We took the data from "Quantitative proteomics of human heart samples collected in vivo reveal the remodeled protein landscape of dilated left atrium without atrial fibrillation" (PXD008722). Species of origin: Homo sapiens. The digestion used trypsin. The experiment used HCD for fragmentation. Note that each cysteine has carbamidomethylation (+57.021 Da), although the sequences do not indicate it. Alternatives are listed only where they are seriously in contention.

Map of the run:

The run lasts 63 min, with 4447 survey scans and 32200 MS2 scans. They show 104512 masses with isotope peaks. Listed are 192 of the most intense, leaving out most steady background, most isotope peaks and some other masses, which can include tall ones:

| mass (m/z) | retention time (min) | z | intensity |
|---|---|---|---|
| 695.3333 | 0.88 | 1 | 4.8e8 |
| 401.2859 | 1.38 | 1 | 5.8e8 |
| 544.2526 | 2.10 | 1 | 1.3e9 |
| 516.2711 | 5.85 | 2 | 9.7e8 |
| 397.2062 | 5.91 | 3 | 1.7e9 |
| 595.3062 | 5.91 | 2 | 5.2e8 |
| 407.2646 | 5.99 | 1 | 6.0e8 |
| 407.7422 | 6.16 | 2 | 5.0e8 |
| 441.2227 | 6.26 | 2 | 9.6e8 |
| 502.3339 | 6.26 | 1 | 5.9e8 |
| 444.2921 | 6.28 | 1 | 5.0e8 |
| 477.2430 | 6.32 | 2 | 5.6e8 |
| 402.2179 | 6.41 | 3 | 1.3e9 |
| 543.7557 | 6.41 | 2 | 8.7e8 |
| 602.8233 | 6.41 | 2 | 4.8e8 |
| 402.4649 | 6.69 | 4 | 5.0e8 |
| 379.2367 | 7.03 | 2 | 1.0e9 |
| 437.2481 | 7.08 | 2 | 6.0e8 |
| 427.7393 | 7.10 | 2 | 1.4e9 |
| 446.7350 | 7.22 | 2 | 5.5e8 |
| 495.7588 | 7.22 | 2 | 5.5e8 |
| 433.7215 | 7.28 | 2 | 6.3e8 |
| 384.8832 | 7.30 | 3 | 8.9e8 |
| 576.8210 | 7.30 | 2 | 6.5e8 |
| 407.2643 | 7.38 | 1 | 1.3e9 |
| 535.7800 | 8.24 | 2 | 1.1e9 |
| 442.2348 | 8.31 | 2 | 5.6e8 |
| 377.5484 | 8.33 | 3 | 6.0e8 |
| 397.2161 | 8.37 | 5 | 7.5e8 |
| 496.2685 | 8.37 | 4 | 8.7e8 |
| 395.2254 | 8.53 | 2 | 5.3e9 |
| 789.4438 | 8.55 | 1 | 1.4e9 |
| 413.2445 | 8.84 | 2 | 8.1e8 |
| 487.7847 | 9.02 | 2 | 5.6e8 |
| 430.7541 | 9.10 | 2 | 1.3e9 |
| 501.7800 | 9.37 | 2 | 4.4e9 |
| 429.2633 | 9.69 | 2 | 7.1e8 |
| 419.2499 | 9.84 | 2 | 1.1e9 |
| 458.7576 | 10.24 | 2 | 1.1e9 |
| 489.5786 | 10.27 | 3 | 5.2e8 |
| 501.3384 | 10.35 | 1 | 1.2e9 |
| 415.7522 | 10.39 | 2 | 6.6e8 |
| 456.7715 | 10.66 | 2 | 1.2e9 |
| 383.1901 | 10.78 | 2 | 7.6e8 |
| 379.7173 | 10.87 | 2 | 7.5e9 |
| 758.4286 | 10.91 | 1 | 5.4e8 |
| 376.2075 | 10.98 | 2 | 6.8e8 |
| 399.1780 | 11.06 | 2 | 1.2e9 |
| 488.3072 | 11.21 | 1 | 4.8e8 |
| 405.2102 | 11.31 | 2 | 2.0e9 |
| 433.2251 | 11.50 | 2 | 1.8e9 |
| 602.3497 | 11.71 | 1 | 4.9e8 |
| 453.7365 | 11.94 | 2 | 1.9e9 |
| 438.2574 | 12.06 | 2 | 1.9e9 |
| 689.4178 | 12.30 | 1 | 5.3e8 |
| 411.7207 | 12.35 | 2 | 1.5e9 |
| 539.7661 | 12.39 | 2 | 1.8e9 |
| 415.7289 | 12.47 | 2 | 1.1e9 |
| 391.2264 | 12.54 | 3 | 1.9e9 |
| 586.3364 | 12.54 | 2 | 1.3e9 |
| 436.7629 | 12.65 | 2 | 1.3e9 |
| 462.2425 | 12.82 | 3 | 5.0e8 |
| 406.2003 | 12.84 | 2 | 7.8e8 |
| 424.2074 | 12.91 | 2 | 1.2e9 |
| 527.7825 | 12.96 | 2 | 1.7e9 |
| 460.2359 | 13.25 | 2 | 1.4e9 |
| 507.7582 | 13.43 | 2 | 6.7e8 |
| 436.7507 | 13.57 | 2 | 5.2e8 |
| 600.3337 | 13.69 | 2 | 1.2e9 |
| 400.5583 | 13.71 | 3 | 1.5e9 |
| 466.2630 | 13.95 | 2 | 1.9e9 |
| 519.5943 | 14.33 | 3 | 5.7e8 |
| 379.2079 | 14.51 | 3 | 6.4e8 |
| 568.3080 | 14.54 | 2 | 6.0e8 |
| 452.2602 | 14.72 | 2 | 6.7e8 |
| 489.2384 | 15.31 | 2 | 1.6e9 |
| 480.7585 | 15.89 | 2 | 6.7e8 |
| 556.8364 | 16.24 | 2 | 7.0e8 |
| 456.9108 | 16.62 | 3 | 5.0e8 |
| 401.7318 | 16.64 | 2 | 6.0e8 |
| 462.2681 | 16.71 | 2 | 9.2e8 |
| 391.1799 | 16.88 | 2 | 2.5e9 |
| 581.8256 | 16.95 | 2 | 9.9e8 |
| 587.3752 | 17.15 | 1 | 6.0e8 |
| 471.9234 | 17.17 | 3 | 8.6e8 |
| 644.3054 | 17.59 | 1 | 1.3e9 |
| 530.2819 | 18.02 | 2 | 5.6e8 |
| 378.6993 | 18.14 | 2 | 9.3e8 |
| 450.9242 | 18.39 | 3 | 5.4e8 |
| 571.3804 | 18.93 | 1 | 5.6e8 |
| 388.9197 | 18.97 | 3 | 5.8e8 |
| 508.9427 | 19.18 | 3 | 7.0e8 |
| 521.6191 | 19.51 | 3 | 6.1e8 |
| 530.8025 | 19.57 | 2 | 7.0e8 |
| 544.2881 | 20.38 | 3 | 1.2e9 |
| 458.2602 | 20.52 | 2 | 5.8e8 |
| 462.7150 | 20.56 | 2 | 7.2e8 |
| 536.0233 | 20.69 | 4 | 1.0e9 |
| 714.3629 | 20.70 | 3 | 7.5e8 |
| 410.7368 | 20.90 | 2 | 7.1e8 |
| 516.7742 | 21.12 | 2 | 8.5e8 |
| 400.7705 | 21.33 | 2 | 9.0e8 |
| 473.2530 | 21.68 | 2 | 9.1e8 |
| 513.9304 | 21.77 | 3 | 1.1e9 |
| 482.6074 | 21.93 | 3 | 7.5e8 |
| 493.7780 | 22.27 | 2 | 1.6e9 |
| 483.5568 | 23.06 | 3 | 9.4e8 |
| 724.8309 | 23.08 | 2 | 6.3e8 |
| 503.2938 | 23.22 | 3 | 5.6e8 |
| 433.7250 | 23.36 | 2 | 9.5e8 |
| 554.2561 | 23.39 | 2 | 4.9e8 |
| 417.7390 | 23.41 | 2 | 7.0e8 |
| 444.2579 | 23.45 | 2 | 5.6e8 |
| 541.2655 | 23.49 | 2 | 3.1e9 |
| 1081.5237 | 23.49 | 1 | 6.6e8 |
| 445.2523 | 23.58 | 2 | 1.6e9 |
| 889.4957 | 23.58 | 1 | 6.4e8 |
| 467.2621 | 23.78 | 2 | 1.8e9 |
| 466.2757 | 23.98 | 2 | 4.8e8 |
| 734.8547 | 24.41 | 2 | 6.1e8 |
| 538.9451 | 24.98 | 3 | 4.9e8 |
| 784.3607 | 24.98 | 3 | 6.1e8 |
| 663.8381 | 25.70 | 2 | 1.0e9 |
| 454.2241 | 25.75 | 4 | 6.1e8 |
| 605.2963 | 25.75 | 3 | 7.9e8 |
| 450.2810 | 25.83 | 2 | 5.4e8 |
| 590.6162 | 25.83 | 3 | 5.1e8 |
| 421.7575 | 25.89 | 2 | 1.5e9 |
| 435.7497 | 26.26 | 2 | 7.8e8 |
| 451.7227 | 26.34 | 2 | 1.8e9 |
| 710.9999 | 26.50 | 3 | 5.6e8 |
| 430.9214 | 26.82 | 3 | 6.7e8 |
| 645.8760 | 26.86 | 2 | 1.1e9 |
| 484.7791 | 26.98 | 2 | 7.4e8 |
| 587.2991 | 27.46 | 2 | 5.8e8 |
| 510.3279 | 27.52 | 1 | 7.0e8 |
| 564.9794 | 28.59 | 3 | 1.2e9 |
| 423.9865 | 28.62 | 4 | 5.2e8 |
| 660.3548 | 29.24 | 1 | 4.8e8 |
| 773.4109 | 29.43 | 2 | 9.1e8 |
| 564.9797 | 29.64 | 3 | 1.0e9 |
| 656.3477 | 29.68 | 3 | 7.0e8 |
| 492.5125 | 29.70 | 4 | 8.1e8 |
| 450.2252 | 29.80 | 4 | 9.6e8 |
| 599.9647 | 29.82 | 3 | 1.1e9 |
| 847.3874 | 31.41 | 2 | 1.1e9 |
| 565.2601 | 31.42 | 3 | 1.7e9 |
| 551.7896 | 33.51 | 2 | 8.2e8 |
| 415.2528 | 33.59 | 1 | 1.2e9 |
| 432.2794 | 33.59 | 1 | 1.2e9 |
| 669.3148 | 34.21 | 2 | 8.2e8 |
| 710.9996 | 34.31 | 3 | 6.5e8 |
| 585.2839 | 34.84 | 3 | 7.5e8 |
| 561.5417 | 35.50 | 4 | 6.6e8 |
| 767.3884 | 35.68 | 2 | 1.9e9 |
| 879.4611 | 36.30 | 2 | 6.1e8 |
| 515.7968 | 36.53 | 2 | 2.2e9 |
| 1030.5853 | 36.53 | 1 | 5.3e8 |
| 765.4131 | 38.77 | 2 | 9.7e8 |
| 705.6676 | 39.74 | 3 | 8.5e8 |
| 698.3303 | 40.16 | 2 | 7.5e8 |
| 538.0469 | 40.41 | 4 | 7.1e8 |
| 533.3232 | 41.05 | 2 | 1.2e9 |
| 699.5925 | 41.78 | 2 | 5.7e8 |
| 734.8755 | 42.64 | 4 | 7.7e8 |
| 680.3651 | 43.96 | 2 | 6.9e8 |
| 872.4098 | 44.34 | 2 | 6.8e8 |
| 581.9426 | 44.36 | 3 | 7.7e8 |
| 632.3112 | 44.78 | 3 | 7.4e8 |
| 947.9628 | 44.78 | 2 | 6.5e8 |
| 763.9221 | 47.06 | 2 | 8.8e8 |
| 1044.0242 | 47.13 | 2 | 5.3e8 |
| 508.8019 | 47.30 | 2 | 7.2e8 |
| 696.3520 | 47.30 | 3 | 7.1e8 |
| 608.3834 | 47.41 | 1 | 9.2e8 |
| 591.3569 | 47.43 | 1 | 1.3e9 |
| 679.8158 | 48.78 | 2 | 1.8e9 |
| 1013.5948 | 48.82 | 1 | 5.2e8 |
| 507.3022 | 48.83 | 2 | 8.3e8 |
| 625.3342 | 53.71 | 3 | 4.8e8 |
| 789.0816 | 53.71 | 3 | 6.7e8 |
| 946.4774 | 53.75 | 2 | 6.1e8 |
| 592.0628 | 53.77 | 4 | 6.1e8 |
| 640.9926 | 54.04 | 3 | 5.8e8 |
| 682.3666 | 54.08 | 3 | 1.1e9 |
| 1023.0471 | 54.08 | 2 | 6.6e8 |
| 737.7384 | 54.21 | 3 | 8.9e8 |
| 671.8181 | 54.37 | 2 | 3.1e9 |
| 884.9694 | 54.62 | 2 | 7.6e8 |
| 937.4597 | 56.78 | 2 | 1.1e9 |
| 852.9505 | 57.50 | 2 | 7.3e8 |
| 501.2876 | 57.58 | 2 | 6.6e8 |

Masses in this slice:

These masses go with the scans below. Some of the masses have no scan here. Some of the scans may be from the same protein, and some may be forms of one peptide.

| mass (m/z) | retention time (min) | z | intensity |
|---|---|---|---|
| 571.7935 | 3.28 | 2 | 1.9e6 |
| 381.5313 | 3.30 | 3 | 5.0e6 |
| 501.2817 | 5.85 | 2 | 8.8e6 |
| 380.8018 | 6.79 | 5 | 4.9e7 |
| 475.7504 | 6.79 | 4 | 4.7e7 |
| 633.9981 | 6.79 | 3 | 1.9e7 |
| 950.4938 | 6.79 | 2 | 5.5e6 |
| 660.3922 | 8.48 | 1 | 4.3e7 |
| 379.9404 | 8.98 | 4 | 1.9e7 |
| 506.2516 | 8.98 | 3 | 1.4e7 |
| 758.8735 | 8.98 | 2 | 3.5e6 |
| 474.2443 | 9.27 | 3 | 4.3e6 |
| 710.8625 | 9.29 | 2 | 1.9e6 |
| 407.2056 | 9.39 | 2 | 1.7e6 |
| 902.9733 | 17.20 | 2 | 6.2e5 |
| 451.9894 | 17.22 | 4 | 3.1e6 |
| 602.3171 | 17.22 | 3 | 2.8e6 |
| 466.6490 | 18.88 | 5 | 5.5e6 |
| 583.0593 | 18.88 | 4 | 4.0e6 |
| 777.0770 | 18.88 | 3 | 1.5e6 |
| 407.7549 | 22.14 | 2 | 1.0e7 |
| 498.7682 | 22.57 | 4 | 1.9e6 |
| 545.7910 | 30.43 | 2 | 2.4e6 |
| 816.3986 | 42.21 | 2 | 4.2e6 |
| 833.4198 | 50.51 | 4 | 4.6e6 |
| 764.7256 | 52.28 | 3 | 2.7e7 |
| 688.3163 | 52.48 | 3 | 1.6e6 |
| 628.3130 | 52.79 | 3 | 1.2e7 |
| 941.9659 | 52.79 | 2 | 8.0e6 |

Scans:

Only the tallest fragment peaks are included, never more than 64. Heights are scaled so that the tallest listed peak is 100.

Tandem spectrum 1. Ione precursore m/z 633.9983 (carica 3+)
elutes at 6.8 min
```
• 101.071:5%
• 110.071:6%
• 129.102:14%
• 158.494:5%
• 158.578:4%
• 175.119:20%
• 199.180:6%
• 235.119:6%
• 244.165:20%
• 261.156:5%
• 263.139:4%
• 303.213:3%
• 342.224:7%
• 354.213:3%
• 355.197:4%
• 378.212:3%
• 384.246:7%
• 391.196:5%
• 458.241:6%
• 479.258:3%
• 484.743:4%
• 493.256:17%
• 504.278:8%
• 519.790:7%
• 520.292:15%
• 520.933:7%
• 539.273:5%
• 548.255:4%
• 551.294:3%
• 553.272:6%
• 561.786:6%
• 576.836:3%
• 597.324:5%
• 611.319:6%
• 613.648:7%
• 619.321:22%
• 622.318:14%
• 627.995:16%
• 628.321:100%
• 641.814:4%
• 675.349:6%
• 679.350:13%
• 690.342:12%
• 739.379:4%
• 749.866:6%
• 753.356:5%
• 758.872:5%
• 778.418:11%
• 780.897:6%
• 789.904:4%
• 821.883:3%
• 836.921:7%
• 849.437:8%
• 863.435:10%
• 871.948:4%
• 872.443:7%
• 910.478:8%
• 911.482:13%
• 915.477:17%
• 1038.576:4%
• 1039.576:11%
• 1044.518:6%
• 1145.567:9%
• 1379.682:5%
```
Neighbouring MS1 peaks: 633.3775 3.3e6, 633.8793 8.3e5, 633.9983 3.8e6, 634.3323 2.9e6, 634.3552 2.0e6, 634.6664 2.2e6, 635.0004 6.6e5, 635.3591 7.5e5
Matched peaks: y1 = 175.119, y4 = 551.294, y5 = 679.350, y6 = 778.418, y7 = 915.477, y7 2+ = 458.241, y8 = 1044.518, y9 = 1145.567, y10 2+ = 641.814, y11 = 1379.682, y11 2+ = 690.342, y12 2+ = 758.872, y13 2+ = 836.921, b3 = 384.246, b4 2+ = 261.156, b6 2+ = 378.212, b8 2+ = 493.256, b9 2+ = 561.786, b10 2+ = 611.319, b11 2+ = 675.349, b12 2+ = 739.379, b13 2+ = 789.904, b14 2+ = 863.435, y12-H2O 2+ = 749.866, b4-NH3 = 504.278, b8-NH3 2+ = 484.743, b9-NH3 2+ = 553.272, b13-H2O 2+ = 780.897, precursor-H2O 3+ = 627.995, precursor-NH3 3+ = 628.321, int(HP) = 235.119, immonium Q = 101.071, immonium H = 110.071
Ranking:
1. ARRHPHTEHVQQTFR (prob. 0.99)
From: Heat shock protein beta-7 (HSPB7, Q9UBY9)

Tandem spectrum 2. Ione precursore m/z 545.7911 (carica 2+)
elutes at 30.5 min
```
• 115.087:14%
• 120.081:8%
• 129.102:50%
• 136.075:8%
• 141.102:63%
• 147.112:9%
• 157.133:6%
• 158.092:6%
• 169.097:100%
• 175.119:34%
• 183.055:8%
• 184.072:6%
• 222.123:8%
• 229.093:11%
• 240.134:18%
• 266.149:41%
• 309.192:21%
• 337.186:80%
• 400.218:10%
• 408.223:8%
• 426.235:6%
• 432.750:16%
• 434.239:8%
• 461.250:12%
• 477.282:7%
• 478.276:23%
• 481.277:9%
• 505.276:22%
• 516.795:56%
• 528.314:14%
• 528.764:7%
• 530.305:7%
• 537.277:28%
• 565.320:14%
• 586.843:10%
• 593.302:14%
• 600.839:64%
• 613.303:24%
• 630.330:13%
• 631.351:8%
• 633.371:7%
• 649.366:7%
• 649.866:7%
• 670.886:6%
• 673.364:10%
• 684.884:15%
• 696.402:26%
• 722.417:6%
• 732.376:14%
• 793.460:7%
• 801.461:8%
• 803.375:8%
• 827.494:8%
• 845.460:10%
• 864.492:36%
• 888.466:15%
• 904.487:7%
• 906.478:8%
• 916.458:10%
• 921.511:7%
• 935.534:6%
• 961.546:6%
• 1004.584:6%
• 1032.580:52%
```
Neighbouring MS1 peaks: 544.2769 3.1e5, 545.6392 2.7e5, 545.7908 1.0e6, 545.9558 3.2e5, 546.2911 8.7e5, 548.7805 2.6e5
Matched peaks: y1 = 175.119, y3 = 478.276, y4 = 593.302, b2 = 229.093, b5 = 613.303, b6 = 803.375, b7 = 916.458, y1-NH3 = 158.092, y3-NH3 = 461.250, y5-NH3 = 732.376, y6-NH3 = 845.460, a7 = 888.466, precursor-NH3 2+ = 537.277
Ranking:
1. NNLRDW(+3.99)LR (prob. 0.90)
From: Large ribosomal subunit protein eL22 (RPL22, P35268) (or a close relative)

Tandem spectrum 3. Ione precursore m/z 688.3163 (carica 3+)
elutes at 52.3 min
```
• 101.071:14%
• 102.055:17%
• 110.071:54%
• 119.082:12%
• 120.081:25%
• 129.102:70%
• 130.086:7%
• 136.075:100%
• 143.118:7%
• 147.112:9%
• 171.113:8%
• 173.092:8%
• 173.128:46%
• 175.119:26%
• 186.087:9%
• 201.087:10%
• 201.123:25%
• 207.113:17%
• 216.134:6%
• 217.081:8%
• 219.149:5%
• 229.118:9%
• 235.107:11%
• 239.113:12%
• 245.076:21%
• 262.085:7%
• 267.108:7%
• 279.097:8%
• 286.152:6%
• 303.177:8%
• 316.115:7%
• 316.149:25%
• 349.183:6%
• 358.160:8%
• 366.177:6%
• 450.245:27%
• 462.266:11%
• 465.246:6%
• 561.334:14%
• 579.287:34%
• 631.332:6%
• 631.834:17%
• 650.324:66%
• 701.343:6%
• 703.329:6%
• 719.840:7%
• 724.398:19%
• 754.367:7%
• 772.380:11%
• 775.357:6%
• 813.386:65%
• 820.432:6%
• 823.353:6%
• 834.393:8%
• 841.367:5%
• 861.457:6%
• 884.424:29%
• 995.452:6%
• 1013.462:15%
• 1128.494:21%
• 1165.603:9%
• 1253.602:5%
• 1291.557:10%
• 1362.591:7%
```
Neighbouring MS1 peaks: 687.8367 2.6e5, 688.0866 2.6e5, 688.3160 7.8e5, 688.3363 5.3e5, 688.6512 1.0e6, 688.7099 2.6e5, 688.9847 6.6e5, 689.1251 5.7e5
Matched peaks: y1 = 175.119, y2 = 303.177, y3 = 450.245, y4 = 579.287, y5 = 650.324, y6 = 813.386, y7 = 884.424, y8 = 1013.462, y9 = 1128.494, y10 = 1291.557, y11 = 1362.591, b2 = 201.123, b3 = 316.149, b7 = 701.343, b8 = 772.380, y2-NH3 = 286.152, y8-H2O = 995.452, b8-H2O = 754.367, a2 = 173.128, int(EA-CO) = 173.092, int(GQ) = 186.087, int(EA) = 201.087, int(AY-CO) = 207.113, int(DE-CO) = 217.081, int(DL) = 229.118, int(AY) = 235.107, int(DE) = 245.076, int(YD) = 279.097, int(DEA) = 316.115, immonium Q = 101.071, immonium E = 102.055, immonium F = 120.081, immonium Y = 136.075
Ranking:
1. TVDLSGQAYDEAYAEFQR (prob. 0.99)
From: Myomesin-1 (MYOM1, P52179)

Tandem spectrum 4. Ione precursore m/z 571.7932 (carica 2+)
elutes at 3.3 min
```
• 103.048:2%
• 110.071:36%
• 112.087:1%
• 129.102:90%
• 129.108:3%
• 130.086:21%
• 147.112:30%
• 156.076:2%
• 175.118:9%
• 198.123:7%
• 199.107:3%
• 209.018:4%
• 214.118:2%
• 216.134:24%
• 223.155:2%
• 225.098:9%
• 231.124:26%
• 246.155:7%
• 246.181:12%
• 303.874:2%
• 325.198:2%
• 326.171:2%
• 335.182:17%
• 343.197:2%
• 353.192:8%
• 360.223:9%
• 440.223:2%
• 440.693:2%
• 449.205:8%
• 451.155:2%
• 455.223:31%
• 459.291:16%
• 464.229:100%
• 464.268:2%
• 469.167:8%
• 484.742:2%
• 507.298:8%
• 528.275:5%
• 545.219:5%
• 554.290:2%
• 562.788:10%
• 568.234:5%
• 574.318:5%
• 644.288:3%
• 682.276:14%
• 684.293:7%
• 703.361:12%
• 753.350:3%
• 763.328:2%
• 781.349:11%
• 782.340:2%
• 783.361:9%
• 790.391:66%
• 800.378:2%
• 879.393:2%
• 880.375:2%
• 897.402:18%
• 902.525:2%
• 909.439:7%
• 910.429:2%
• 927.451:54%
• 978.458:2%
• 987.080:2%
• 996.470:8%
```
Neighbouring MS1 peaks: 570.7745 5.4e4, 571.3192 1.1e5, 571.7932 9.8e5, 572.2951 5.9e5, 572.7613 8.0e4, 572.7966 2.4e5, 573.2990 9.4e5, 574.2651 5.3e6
Matched peaks: y1 = 147.112, y2 = 246.181, y3 = 360.223, y4 = 459.291, y5 = 574.318, y6 = 703.361, y7 = 790.391, y8 = 927.451, y8 2+ = 464.229, y9 2+ = 528.275, b2 = 216.134, b3 = 353.192, b4 = 440.223, b6 = 684.293, b7 = 783.361, b8 = 897.402, b8 2+ = 449.205, b9 = 996.470, y1-H2O = 129.102, y1-NH3 = 130.086, y3-NH3 = 343.197, y8-H2O = 909.439, y8-NH3 = 910.429, y8-H2O 2+ = 455.223, b2-H2O = 198.123, b2-NH3 = 199.107, b3-H2O = 335.182, b8-H2O = 879.393, b8-NH3 = 880.375, b8-NH3 2+ = 440.693, b9-H2O = 978.458, a3 = 325.198, precursor-H2O 2+ = 562.788, int(VN) = 214.118, int(HS) = 225.098, int(HSED) = 469.167, immonium H = 110.071
Ranking:
1. SKHSEDVNVK (prob. 0.99)
From: Monocarboxylate transporter 2 (SLC16A7, O60669)

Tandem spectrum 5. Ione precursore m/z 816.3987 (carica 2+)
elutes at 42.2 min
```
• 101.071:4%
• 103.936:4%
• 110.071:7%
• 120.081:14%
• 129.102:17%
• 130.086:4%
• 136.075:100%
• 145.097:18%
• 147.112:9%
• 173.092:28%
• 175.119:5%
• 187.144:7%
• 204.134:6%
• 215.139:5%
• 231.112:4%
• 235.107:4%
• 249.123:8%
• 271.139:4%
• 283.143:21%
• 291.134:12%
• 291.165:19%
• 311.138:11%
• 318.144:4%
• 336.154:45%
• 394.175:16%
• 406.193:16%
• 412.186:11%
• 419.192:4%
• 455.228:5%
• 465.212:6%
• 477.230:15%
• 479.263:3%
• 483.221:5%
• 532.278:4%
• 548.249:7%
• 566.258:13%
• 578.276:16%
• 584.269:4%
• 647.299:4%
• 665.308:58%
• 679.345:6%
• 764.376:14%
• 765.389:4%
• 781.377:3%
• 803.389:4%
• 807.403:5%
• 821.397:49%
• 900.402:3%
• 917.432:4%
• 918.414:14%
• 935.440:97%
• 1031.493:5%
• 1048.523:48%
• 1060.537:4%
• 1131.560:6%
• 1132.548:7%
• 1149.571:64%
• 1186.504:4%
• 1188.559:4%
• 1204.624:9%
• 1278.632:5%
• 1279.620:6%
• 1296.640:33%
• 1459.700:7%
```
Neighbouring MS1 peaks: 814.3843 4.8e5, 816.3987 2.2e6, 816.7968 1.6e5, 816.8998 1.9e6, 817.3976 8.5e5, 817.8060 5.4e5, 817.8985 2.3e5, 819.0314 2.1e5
Matched peaks: y1 = 147.112, y2 = 204.134, y3 = 291.165, y4 = 406.193, y5 = 477.230, y6 = 578.276, y7 = 665.308, y8 = 764.376, y9 = 821.397, y10 = 935.440, y11 = 1048.523, y12 = 1149.571, y13 = 1296.640, y14 = 1459.700, b2 = 173.092, b3 = 336.154, b4 = 483.221, b5 = 584.269, y1-H2O = 129.102, y1-NH3 = 130.086, y7-H2O = 647.299, y9-H2O = 803.389, y10-H2O = 917.432, y10-NH3 = 918.414, y11-NH3 = 1031.493, y12-H2O = 1131.560, y12-NH3 = 1132.548, y13-H2O = 1278.632, y13-NH3 = 1279.620, b3-H2O = 318.144, b4-H2O = 465.212, b5-H2O = 566.258, b6-H2O = 679.345, a2 = 145.097, a4 = 455.228, int(TI-CO) = 187.144, int(TI) = 215.139, int(FT-H2O) = 231.112, int(AY) = 235.107, int(FT) = 249.123, int(NGV) = 271.139, int(YF-CO) = 283.143, int(YF) = 311.138, int(YFT-H2O) = 394.175, int(YFT) = 412.186, immonium F = 120.081, immonium Y = 136.075
Ranking:
1. TAYFTINGVSTADSGK (prob. 0.99)
From: Myomesin-1 (MYOM1, P52179)

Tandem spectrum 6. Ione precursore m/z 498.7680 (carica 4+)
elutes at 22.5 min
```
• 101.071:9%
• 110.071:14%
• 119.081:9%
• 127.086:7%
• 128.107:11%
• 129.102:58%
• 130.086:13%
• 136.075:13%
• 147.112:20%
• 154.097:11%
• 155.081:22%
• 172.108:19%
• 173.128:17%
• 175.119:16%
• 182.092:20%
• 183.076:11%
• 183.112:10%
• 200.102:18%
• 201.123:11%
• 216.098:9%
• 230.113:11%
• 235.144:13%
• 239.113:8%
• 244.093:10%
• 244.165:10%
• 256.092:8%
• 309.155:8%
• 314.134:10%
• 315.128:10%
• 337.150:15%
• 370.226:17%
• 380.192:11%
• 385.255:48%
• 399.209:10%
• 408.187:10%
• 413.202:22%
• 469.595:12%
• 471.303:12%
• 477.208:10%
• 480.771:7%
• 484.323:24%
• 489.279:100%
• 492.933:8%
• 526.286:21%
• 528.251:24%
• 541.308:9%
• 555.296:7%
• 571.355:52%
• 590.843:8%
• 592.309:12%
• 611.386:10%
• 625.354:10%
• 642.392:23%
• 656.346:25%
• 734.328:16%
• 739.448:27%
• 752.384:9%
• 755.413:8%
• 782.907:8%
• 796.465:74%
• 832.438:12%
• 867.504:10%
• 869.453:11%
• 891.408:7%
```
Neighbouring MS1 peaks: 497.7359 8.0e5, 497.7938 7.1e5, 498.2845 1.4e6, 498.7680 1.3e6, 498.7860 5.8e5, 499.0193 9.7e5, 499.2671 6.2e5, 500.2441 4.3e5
Matched peaks: y1 = 147.112, y5 = 611.386, y14 2+ = 782.907, y15 2+ = 832.438, y15 3+ = 555.296, b2 = 201.123, y1-H2O = 129.102, y1-NH3 = 130.086, b2-H2O = 183.112, a2 = 173.128, immonium Q = 101.071, immonium H = 110.071
Ranking:
1. VTQVDGHSSKNDIHTLLK (prob. 0.90)
From: Eukaryotic translation elongation factor 1 epsilon-1 (EEF1E1, O43324)
Another precursor seems to contribute: QAGPASVPLR, charge 2, m/z 498.29; its peaks: y1 = 175.119, b2 = 200.102, y3 = 385.255, y4 = 484.323, y5 = 571.355, y6 = 642.392, y7 = 739.448, y8 = 796.465, y9 = 867.504

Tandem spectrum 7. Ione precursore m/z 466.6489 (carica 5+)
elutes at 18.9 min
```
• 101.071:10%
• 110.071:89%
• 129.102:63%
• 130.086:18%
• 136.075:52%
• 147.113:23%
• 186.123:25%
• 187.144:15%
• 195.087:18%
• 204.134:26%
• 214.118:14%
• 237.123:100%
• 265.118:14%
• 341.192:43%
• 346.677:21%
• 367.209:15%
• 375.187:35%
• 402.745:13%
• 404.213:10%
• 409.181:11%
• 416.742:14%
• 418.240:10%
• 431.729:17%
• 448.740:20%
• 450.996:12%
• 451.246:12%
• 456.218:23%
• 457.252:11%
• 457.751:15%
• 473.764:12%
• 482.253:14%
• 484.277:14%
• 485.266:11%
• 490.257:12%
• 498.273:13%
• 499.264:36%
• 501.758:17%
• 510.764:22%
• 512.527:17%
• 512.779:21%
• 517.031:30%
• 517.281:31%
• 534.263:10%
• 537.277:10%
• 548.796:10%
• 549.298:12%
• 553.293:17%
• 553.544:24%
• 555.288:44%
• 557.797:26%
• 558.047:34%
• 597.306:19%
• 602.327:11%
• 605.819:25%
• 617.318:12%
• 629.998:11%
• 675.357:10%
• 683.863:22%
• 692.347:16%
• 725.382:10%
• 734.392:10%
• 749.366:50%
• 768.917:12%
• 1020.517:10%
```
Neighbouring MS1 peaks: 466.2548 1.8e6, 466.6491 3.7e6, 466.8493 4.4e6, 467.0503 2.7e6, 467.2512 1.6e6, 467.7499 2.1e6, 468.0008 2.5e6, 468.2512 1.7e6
Matched peaks: y1 = 147.113, y2 = 204.134, y3 = 341.192, y4 = 456.218, y5 = 555.288, y6 = 692.347, y6 2+ = 346.677, y7 = 749.366, y7 2+ = 375.187, y8 2+ = 431.729, y9 2+ = 482.253, y10 = 1020.517, y10 2+ = 510.764, y12 2+ = 617.318, b2 = 265.118, b8 2+ = 499.264, b9 2+ = 548.796, b10 2+ = 605.819, b10 3+ = 404.213, b12 2+ = 683.863, b13 2+ = 734.392, y1-H2O = 129.102, y1-NH3 = 130.086, y2-H2O = 186.123, y5-H2O = 537.277, y10-H2O 2+ = 501.758, b8-H2O 2+ = 490.257, b10-NH3 2+ = 597.306, b13-H2O 2+ = 725.382, a2 = 237.123, int(GH) = 195.087, int(VN) = 214.118, int(GHVD) = 409.181, int(YVRD) = 534.263, immonium H = 110.071, immonium Y = 136.075, b9 2+ isotope = 549.298
Ranking:
1. TYVRDKPHVNVGTIGHVDHGK (prob. 0.99)
From: Elongation factor Tu, mitochondrial (TUFM, P49411)

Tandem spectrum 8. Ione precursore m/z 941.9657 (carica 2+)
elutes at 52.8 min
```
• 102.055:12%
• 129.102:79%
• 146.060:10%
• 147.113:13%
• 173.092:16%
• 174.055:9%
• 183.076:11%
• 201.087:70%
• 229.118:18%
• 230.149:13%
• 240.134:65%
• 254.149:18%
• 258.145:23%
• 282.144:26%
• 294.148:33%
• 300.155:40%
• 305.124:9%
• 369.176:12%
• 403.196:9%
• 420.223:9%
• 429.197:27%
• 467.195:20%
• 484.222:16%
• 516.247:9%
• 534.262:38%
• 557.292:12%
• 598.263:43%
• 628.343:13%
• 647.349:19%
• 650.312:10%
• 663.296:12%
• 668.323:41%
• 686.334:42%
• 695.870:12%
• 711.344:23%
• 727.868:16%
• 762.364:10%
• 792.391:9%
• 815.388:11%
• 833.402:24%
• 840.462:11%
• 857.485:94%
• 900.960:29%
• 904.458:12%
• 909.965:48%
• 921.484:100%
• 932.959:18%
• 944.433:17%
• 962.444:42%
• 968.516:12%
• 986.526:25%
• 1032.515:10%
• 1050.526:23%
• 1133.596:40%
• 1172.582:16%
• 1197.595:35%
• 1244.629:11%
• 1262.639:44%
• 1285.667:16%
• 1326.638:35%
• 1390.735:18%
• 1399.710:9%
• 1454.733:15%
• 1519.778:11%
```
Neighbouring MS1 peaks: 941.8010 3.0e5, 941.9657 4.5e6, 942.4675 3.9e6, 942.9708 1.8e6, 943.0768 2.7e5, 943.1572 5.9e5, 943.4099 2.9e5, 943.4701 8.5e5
Matched peaks: y1 = 147.113, y2 = 294.148, y3 = 484.222, y4 = 598.263, y5 = 711.344, y7 = 921.484, y8 = 1050.526, y9 = 1197.595, y10 = 1326.638, y11 = 1454.733, y11 2+ = 727.868, y12 2+ = 792.391, b2 = 201.087, b3 = 300.155, b4 = 429.197, b5 = 557.292, b6 = 686.334, b7 = 833.402, b8 = 962.444, b10 = 1172.582, b11 = 1285.667, b12 = 1399.710, y1-H2O = 129.102, y2-CH4SO = 230.149, y3-CH4SO = 420.223, y3-NH3 = 467.195, y4-CH4SO = 534.262, y5-CH4SO = 647.349, y7-CH4SO = 857.485, y7-NH3 = 904.458, y8-CH4SO = 986.526, y8-H2O = 1032.515, y9-CH4SO = 1133.596, y10-CH4SO = 1262.639, y11-CH4SO = 1390.735, y11-CH4SO 2+ = 695.870, y12-CH4SO = 1519.778, b2-H2O = 183.076, b3-H2O = 282.144, b6-H2O = 668.323, b7-H2O = 815.388, b8-H2O = 944.433, a1 = 102.055, a2 = 173.092, precursor-CH4SO 2+ = 909.965, precursor-H2O 2+ = 932.959, int(VE) = 229.118, int(EK-H2O) = 240.134, int(EK) = 258.145, int(NW(+3.99)) = 305.124, int(PLLNW(+3.99)) = 628.343
Ranking:
1. EAVEKEFEPLLNW(+3.99)M(+15.99)K (prob. 0.90)
From: Endoplasmin (HSP90B1, P14625)

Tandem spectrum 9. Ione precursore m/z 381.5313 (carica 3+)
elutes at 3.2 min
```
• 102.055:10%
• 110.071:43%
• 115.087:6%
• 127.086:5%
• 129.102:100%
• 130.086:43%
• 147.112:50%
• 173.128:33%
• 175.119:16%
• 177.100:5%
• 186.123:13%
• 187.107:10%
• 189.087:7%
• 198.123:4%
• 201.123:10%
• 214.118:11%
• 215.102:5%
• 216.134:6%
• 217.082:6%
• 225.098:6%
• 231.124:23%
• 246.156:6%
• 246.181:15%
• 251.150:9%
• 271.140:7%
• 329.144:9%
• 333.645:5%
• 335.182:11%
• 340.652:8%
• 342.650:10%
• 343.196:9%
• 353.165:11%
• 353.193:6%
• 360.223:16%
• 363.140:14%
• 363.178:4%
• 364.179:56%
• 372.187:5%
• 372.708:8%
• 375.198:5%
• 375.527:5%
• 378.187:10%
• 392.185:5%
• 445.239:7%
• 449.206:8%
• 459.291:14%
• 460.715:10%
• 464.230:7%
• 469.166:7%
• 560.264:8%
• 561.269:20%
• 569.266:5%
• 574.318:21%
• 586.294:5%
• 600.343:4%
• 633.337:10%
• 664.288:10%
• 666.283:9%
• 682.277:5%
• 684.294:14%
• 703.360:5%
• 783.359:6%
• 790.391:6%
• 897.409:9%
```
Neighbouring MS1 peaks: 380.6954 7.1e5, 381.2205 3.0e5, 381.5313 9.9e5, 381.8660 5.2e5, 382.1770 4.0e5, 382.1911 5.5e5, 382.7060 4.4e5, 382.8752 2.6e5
Same neutral mass as scan 4, in a different charge state and at about the same time. Shared peaks include that scan's y1, y2, y3, y4, y5, y6, y7 and y8 2+.
Matched peaks: y1 = 147.112, y2 = 246.181, y3 = 360.223, y4 = 459.291, y5 = 574.318, y6 = 703.360, y7 = 790.391, y8 2+ = 464.230, b2 = 216.134, b3 = 353.193, b3 2+ = 177.100, b5 = 569.266, b6 = 684.294, b6 2+ = 342.650, b7 = 783.359, b7 2+ = 392.185, b8 = 897.409, b8 2+ = 449.206, y1-H2O = 129.102, y1-NH3 = 130.086, y3-NH3 = 343.196, b2-H2O = 198.123, b3-H2O = 335.182, b6-H2O = 666.283, b6-H2O 2+ = 333.645, precursor-H2O 3+ = 375.527, int(VN-CO) = 186.123, int(DV-CO) = 187.107, int(SE-CO) = 189.087, int(VN) = 214.118, int(DV) = 215.102, int(SE) = 217.082, int(HS) = 225.098, int(DVN) = 329.144, int(HSED) = 469.166, immonium E = 102.055, immonium H = 110.071
Ranking:
1. SKHSEDVNVK (prob. 0.99)
From: Monocarboxylate transporter 2 (SLC16A7, O60669)

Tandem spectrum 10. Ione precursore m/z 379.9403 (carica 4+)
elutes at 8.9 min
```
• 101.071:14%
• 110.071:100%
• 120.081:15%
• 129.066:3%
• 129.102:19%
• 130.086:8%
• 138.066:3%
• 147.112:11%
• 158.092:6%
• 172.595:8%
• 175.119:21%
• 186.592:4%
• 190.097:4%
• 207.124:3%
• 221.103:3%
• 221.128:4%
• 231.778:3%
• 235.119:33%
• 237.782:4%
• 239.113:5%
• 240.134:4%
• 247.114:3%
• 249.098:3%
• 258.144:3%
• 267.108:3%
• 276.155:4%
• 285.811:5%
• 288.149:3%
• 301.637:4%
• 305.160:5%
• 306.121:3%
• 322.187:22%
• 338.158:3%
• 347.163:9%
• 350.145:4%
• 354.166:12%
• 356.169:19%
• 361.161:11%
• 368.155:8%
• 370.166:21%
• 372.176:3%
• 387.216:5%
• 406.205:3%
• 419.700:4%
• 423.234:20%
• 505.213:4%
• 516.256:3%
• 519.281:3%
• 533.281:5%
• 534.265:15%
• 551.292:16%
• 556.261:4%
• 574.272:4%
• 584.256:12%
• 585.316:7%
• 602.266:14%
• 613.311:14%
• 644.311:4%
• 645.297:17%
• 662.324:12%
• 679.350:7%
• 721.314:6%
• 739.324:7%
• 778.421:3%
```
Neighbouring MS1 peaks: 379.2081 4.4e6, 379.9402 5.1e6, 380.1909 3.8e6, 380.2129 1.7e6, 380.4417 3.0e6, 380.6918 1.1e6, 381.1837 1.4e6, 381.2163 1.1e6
Against scan 1, the neutral mass is about 383.24 Da lighter. Shared peaks include that scan's y1, y4, y5 and y6. Moved by the same mass, divided by the ion's charge: that scan's b6 2+ to 186.592 (b3 2+ here), b8 2+ to 301.637 (b5 2+ here), b9 2+ to 370.166 (b6 2+ here), b10 2+ to 419.700 (b7 2+ here).
Matched peaks: y1 = 175.119, y2 = 322.187, y3 = 423.234, y4 = 551.292, y5 = 679.350, y6 = 778.421, b2 = 235.119, b3 = 372.176, b3 2+ = 186.592, b5 = 602.266, b5 2+ = 301.637, b6 = 739.324, b6 2+ = 370.166, b6 3+ = 247.114, b7 2+ = 419.700, y1-NH3 = 158.092, y2-NH3 = 305.160, y3-NH3 = 406.205, y4-H2O = 533.281, y4-NH3 = 534.265, y5-NH3 = 662.324, b3-H2O = 354.166, b5-H2O = 584.256, b6-H2O = 721.314, b6-H2O 2+ = 361.161, a2 = 207.124, a5 = 574.272, int(HT-H2O) = 221.103, int(HT) = 239.113, int(EH-H2O) = 249.098, int(EH) = 267.108, int(HTE-H2O) = 350.145, int(HTE) = 368.155, int(HTEH) = 505.213, immonium Q = 101.071, immonium H = 110.071, immonium F = 120.081
Ranking:
1. HPHTEHVQQTFR (prob. 0.99)
From: Heat shock protein beta-7 (HSPB7, Q9UBY9)

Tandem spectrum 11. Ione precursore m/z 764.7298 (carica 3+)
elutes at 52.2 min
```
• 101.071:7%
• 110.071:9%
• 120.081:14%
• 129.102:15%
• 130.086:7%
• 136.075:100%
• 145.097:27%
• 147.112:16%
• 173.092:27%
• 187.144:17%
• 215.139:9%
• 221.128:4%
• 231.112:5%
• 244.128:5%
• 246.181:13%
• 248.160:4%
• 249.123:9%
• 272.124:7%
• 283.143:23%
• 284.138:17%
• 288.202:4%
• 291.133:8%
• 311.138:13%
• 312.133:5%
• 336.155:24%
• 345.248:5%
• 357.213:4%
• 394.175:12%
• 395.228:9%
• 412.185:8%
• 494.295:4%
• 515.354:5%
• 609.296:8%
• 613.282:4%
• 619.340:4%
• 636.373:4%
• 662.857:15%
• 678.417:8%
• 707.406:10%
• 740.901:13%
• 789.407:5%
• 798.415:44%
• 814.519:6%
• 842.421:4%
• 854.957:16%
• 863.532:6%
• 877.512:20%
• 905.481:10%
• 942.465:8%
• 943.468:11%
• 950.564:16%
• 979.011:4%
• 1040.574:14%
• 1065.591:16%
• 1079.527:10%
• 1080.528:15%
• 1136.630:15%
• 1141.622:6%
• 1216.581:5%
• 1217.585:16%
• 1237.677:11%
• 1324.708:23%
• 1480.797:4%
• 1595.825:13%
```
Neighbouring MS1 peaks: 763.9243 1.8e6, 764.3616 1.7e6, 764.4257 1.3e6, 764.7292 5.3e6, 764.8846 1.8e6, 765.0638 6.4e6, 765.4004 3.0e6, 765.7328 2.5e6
Against scan 5, this peptide measures about 660.38 Da heavier. The peaks in common include scan 5's b2, b3 and y1. Moved by the same mass: that scan's y10 to 1595.825 (y16 here).
Matched peaks: y1 = 147.112, y2 = 246.181, y3 = 345.248, y5 = 515.354, y6 = 678.417, y8 = 863.532, y9 = 950.564, y10 = 1065.591, y11 = 1136.630, y12 = 1237.677, y12 2+ = 619.340, y13 = 1324.708, y13 2+ = 662.857, y15 = 1480.797, y15 2+ = 740.901, y16 = 1595.825, y16 2+ = 798.415, y17 2+ = 854.957, y18 2+ = 905.481, y19 2+ = 979.011, b2 = 173.092, b3 = 336.155, y1-H2O = 129.102, y1-NH3 = 130.086, y16-H2O 2+ = 789.407, a2 = 145.097, int(TI-CO) = 187.144, int(TI) = 215.139, int(FT-CO) = 221.128, int(FT-H2O) = 231.112, int(GVS) = 244.128, int(FT) = 249.123, int(N(+0.98)GV) = 272.124, int(YF-CO) = 283.143, int(YF) = 311.138, int(YFT-H2O) = 394.175, int(YFT) = 412.185, immonium F = 120.081, immonium Y = 136.075
Ranking:
1. TAYFTIN(+0.98)GVSTADSGKYGLVVK (prob. 0.99)
From: Myomesin-1 (MYOM1, P52179)

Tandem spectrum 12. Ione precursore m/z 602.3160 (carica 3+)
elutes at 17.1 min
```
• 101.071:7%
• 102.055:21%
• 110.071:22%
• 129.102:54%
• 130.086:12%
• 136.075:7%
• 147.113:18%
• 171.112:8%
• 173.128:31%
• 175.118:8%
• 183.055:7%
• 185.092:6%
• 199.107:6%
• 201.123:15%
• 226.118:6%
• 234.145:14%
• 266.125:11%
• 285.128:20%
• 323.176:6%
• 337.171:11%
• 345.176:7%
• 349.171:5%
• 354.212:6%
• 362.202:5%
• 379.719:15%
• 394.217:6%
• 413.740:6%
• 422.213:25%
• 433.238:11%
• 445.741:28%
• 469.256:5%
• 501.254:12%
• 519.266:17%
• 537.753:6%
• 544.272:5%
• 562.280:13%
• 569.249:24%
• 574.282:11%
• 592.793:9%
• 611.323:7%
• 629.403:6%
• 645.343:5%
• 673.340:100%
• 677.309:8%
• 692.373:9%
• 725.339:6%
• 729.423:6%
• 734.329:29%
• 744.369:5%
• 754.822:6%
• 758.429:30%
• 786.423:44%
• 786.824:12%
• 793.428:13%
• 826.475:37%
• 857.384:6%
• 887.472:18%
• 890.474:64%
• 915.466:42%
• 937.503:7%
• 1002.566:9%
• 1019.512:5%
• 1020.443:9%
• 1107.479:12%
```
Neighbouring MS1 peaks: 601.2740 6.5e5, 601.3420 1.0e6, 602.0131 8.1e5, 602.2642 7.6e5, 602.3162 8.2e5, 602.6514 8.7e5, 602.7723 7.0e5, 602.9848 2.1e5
Matched peaks: y1 = 147.113, y6 = 692.373, y7 = 793.428, y8 = 890.474, y8 2+ = 445.741, y9 = 1019.512, b5 = 519.266, b7 = 673.340, b7 2+ = 337.171, b8 = 786.423, b9 = 915.466, y1-H2O = 129.102, y1-NH3 = 130.086, y7-CH4SO = 729.423, y8-CH4SO = 826.475, y8-CH4SO 2+ = 413.740, b5-H2O = 501.254, a7 = 645.343, a8 = 758.429, a9 = 887.472, immonium E = 102.055, immonium Y = 136.075
Ranking:
1. ARAYGPGIEPTGNM(+15.99)VKK (prob. 0.90)
From: Filamin-A (FLNA, P21333)

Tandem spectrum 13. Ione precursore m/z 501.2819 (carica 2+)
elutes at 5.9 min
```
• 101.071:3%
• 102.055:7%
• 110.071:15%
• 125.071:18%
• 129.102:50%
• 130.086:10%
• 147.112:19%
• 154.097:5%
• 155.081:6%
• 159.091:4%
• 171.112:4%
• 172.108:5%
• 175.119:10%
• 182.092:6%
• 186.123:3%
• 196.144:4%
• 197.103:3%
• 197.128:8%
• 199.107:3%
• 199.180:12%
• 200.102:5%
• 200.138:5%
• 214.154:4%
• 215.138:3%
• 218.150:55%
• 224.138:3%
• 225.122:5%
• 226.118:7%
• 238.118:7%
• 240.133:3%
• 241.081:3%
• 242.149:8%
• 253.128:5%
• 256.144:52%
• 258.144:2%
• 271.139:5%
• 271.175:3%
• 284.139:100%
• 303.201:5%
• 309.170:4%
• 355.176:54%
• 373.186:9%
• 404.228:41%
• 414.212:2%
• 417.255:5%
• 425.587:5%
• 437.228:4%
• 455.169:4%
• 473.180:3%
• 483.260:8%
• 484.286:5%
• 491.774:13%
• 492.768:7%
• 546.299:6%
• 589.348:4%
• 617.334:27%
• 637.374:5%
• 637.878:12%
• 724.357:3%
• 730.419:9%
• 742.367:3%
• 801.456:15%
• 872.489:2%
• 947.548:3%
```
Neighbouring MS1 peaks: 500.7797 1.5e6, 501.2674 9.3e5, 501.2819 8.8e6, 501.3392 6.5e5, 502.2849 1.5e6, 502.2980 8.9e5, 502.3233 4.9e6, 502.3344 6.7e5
Matched peaks: y1 = 175.119, y3 = 417.255, y4 = 546.299, y5 = 617.334, y5 2+ = 309.170, y6 = 730.419, y7 = 801.456, y8 = 872.489, b2 = 200.102, b3 = 271.139, b2-H2O = 182.092, b3-H2O = 253.128, a1 = 101.071, a2 = 172.108, precursor-H2O 2+ = 491.774, immonium E = 102.055
Ranking:
1. QAAIAEKNR via the M+1 peak (prob. 0.99)
From: Myomesin-1 (MYOM1, P52179)

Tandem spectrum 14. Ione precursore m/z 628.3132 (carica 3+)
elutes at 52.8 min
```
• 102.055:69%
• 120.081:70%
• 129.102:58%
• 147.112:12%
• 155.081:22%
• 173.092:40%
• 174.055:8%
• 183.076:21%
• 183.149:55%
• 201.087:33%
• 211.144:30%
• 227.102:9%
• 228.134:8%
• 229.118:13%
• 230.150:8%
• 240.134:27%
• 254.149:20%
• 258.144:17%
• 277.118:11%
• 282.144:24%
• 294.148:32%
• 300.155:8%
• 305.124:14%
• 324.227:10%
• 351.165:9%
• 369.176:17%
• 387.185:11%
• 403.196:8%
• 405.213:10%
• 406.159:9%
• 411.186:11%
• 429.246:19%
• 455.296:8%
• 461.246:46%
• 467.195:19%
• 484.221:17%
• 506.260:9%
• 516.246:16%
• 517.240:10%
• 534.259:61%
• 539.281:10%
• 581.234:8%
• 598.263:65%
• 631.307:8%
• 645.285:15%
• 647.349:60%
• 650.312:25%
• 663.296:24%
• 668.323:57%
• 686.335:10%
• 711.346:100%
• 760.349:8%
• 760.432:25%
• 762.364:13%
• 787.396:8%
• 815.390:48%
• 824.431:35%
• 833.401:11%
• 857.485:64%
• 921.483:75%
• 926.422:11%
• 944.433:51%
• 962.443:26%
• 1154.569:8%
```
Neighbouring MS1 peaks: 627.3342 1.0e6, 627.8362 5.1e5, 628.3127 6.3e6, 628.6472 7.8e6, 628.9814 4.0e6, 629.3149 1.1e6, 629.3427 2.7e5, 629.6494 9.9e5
Same neutral mass as scan 8, at another charge and at about the same time. Recurring here: that scan's b7, b8, y1, y2, y3, y4, y5 and y7.
Matched peaks: y1 = 147.112, y2 = 294.148, y3 = 484.221, y4 = 598.263, y5 = 711.346, y6 = 824.431, y7 = 921.483, y7 2+ = 461.246, b2 = 201.087, b3 = 300.155, b6 = 686.335, b7 = 833.401, b8 = 962.443, y1-H2O = 129.102, y2-CH4SO = 230.150, y2-NH3 = 277.118, y3-NH3 = 467.195, y4-NH3 = 581.234, y5-CH4SO = 647.349, y6-CH4SO = 760.432, y7-CH4SO = 857.485, y7-CH4SO 2+ = 429.246, b2-H2O = 183.076, b3-H2O = 282.144, b4-H2O = 411.186, b5-H2O = 539.281, b6-H2O = 668.323, b7-H2O = 815.390, b8-H2O = 944.433, b10-H2O = 1154.569, a1 = 102.055, a2 = 173.092, int(PL-CO) = 183.149, int(PL) = 211.144, int(EP) = 227.102, int(LN) = 228.134, int(VE) = 229.118, int(EK-H2O) = 240.134, int(EK) = 258.144, int(NW(+3.99)) = 305.124, int(PLL) = 324.227, int(EKE-H2O) = 369.176, int(EKE) = 387.185, int(KEF) = 405.213, int(EFE) = 406.159, immonium F = 120.081
Ranking:
1. EAVEKEFEPLLNW(+3.99)M(+15.99)K (prob. 0.90)
From: Endoplasmin (HSP90B1, P14625)

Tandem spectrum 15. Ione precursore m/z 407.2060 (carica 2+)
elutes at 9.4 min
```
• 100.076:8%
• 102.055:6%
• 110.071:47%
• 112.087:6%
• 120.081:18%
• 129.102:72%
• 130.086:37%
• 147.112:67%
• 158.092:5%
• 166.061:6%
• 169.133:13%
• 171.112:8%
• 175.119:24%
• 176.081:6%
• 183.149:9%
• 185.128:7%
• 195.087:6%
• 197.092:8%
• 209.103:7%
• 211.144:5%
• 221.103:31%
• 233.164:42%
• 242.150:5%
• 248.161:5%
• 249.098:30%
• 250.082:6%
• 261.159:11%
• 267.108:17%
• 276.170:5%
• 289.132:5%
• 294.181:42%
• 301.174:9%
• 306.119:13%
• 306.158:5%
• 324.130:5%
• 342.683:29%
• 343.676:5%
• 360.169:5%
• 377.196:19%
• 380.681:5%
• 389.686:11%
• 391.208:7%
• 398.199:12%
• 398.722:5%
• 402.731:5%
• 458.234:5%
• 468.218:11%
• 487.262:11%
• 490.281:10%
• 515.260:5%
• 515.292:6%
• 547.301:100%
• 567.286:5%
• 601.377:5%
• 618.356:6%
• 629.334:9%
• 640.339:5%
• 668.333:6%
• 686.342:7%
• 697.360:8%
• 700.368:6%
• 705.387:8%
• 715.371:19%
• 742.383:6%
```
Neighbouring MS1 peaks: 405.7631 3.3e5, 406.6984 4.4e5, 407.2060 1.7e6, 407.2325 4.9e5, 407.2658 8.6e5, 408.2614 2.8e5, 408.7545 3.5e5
Matched peaks: y1 = 175.119, y2 = 306.158, y3 = 377.196, y4 = 490.281, y5 = 547.301, y6 2+ = 342.683, b2 = 267.108, b3 = 324.130, y1-NH3 = 158.092, y2-NH3 = 289.132, y3-NH3 = 360.169, b2-H2O = 249.098, b3-H2O = 306.119, a1 = 102.055, precursor-H2O 2+ = 398.199, int(GIA) = 242.150, immonium H = 110.071, immonium R-NH3 = 112.087
Ranking:
1. EHGIAMR (prob. 0.99)
From: COX assembly mitochondrial protein 2 homolog (CMC2, Q9NRP2)

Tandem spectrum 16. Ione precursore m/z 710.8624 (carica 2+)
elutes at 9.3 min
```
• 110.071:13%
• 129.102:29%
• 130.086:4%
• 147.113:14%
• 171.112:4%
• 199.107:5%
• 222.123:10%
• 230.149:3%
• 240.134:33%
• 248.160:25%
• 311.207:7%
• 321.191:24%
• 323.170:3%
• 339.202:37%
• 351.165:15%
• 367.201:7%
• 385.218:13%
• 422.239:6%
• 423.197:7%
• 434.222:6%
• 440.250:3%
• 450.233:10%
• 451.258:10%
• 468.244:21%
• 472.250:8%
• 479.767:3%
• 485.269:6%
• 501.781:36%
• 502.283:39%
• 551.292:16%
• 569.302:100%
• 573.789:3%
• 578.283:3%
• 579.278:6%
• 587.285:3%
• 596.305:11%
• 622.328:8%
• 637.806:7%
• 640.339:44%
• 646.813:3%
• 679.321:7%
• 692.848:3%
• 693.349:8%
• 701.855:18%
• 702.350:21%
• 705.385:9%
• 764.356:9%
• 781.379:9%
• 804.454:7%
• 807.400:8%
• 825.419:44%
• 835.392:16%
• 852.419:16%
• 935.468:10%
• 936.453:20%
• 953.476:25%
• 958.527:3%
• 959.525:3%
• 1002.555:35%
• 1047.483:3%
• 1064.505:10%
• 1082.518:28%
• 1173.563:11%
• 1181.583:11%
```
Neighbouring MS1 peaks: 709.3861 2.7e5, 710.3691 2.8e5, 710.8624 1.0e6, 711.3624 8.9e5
Matched peaks: y1 = 147.113, y2 = 248.160, y3 = 385.218, y4 = 472.250, y5 = 569.302, y6 = 640.339, y8 = 825.419, y9 = 953.476, y10 = 1082.518, y11 = 1181.583, b2 = 240.134, b3 = 339.202, b4 = 468.244, b5 = 596.305, b7 = 781.379, b8 = 852.419, b11 = 1173.563, b11 2+ = 587.285, b12 2+ = 637.806, y1-H2O = 129.102, y1-NH3 = 130.086, y2-H2O = 230.149, y5-H2O = 551.292, y6-H2O = 622.328, y9-H2O = 935.468, y9-NH3 = 936.453, y10-H2O = 1064.505, b2-H2O = 222.123, b3-H2O = 321.191, b4-H2O = 450.233, b5-NH3 = 579.278, b7-NH3 = 764.356, b8-NH3 = 835.392, a3 = 311.207, a4 = 440.250, precursor-H2O 2+ = 701.855, precursor-NH3 2+ = 702.350, int(PSHT) = 423.197, int(KVEQ) = 485.269, immonium H = 110.071
Ranking:
1. (-17.03)-QKVEQNAAPSHTK (prob. 0.99)
From: Small ribosomal subunit protein uS11m (MRPS11, P82912)

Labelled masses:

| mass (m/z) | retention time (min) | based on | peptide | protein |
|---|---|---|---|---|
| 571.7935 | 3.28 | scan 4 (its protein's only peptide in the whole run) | SKHSEDVNVK | SLC16A7 (rests on one peptide) |
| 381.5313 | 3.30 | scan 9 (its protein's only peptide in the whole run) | SKHSEDVNVK | SLC16A7 (rests on one peptide) |
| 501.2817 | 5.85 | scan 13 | QAAIAEKNR via the M+1 peak | MYOM1 |
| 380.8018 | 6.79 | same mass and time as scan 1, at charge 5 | ARRHPHTEHVQQTFR | HSPB7 |
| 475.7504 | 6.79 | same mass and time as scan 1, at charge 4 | ARRHPHTEHVQQTFR | HSPB7 |
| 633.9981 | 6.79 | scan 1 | ARRHPHTEHVQQTFR | HSPB7 |
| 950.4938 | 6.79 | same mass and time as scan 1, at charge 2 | ARRHPHTEHVQQTFR | HSPB7 |
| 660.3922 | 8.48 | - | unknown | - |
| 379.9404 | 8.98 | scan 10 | HPHTEHVQQTFR | HSPB7 |
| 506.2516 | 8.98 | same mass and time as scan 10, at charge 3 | HPHTEHVQQTFR | HSPB7 |
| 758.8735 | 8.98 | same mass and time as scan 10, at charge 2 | HPHTEHVQQTFR | HSPB7 |
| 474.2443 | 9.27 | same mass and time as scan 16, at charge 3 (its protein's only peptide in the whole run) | (-17.03)-QKVEQNAAPSHTK | MRPS11 (rests on one peptide) |
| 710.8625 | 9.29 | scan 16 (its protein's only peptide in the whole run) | (-17.03)-QKVEQNAAPSHTK | MRPS11 (rests on one peptide) |
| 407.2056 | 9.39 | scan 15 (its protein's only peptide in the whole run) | EHGIAMR | CMC2 (rests on one peptide) |
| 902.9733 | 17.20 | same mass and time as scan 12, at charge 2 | ARAYGPGIEPTGNM(+15.99)VKK | FLNA |
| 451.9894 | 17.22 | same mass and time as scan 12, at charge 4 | ARAYGPGIEPTGNM(+15.99)VKK | FLNA |
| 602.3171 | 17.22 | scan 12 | ARAYGPGIEPTGNM(+15.99)VKK | FLNA |
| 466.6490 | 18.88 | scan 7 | TYVRDKPHVNVGTIGHVDHGK | TUFM |
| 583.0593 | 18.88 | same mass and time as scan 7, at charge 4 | TYVRDKPHVNVGTIGHVDHGK | TUFM |
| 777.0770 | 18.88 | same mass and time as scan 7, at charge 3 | TYVRDKPHVNVGTIGHVDHGK | TUFM |
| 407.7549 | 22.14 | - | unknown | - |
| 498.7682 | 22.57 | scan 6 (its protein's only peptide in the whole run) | VTQVDGHSSKNDIHTLLK | EEF1E1 (rests on one peptide) |
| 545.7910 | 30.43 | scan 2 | NNLRDW(+3.99)LR | RPL22 (or a close relative) |
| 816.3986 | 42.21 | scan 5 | TAYFTINGVSTADSGK | MYOM1 |
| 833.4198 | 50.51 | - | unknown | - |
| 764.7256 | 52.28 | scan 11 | TAYFTIN(+0.98)GVSTADSGKYGLVVK | MYOM1 |
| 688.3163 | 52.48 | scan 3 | TVDLSGQAYDEAYAEFQR | MYOM1 |
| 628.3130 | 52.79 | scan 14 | EAVEKEFEPLLNW(+3.99)M(+15.99)K | HSP90B1 |
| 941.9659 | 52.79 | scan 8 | EAVEKEFEPLLNW(+3.99)M(+15.99)K | HSP90B1 |

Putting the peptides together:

- Scans 1 and 10: 2 peptides of Heat shock protein beta-7 (HSPB7, Q9UBY9). These scans cover residues 151-165 of its 170 residues.
- Scans 3, 5, 11 and 13: 4 peptides of Myomesin-1 (MYOM1, P52179). These scans cover residues 1543-1560, 1563-1571 and 1628-1649 of its 1685 residues.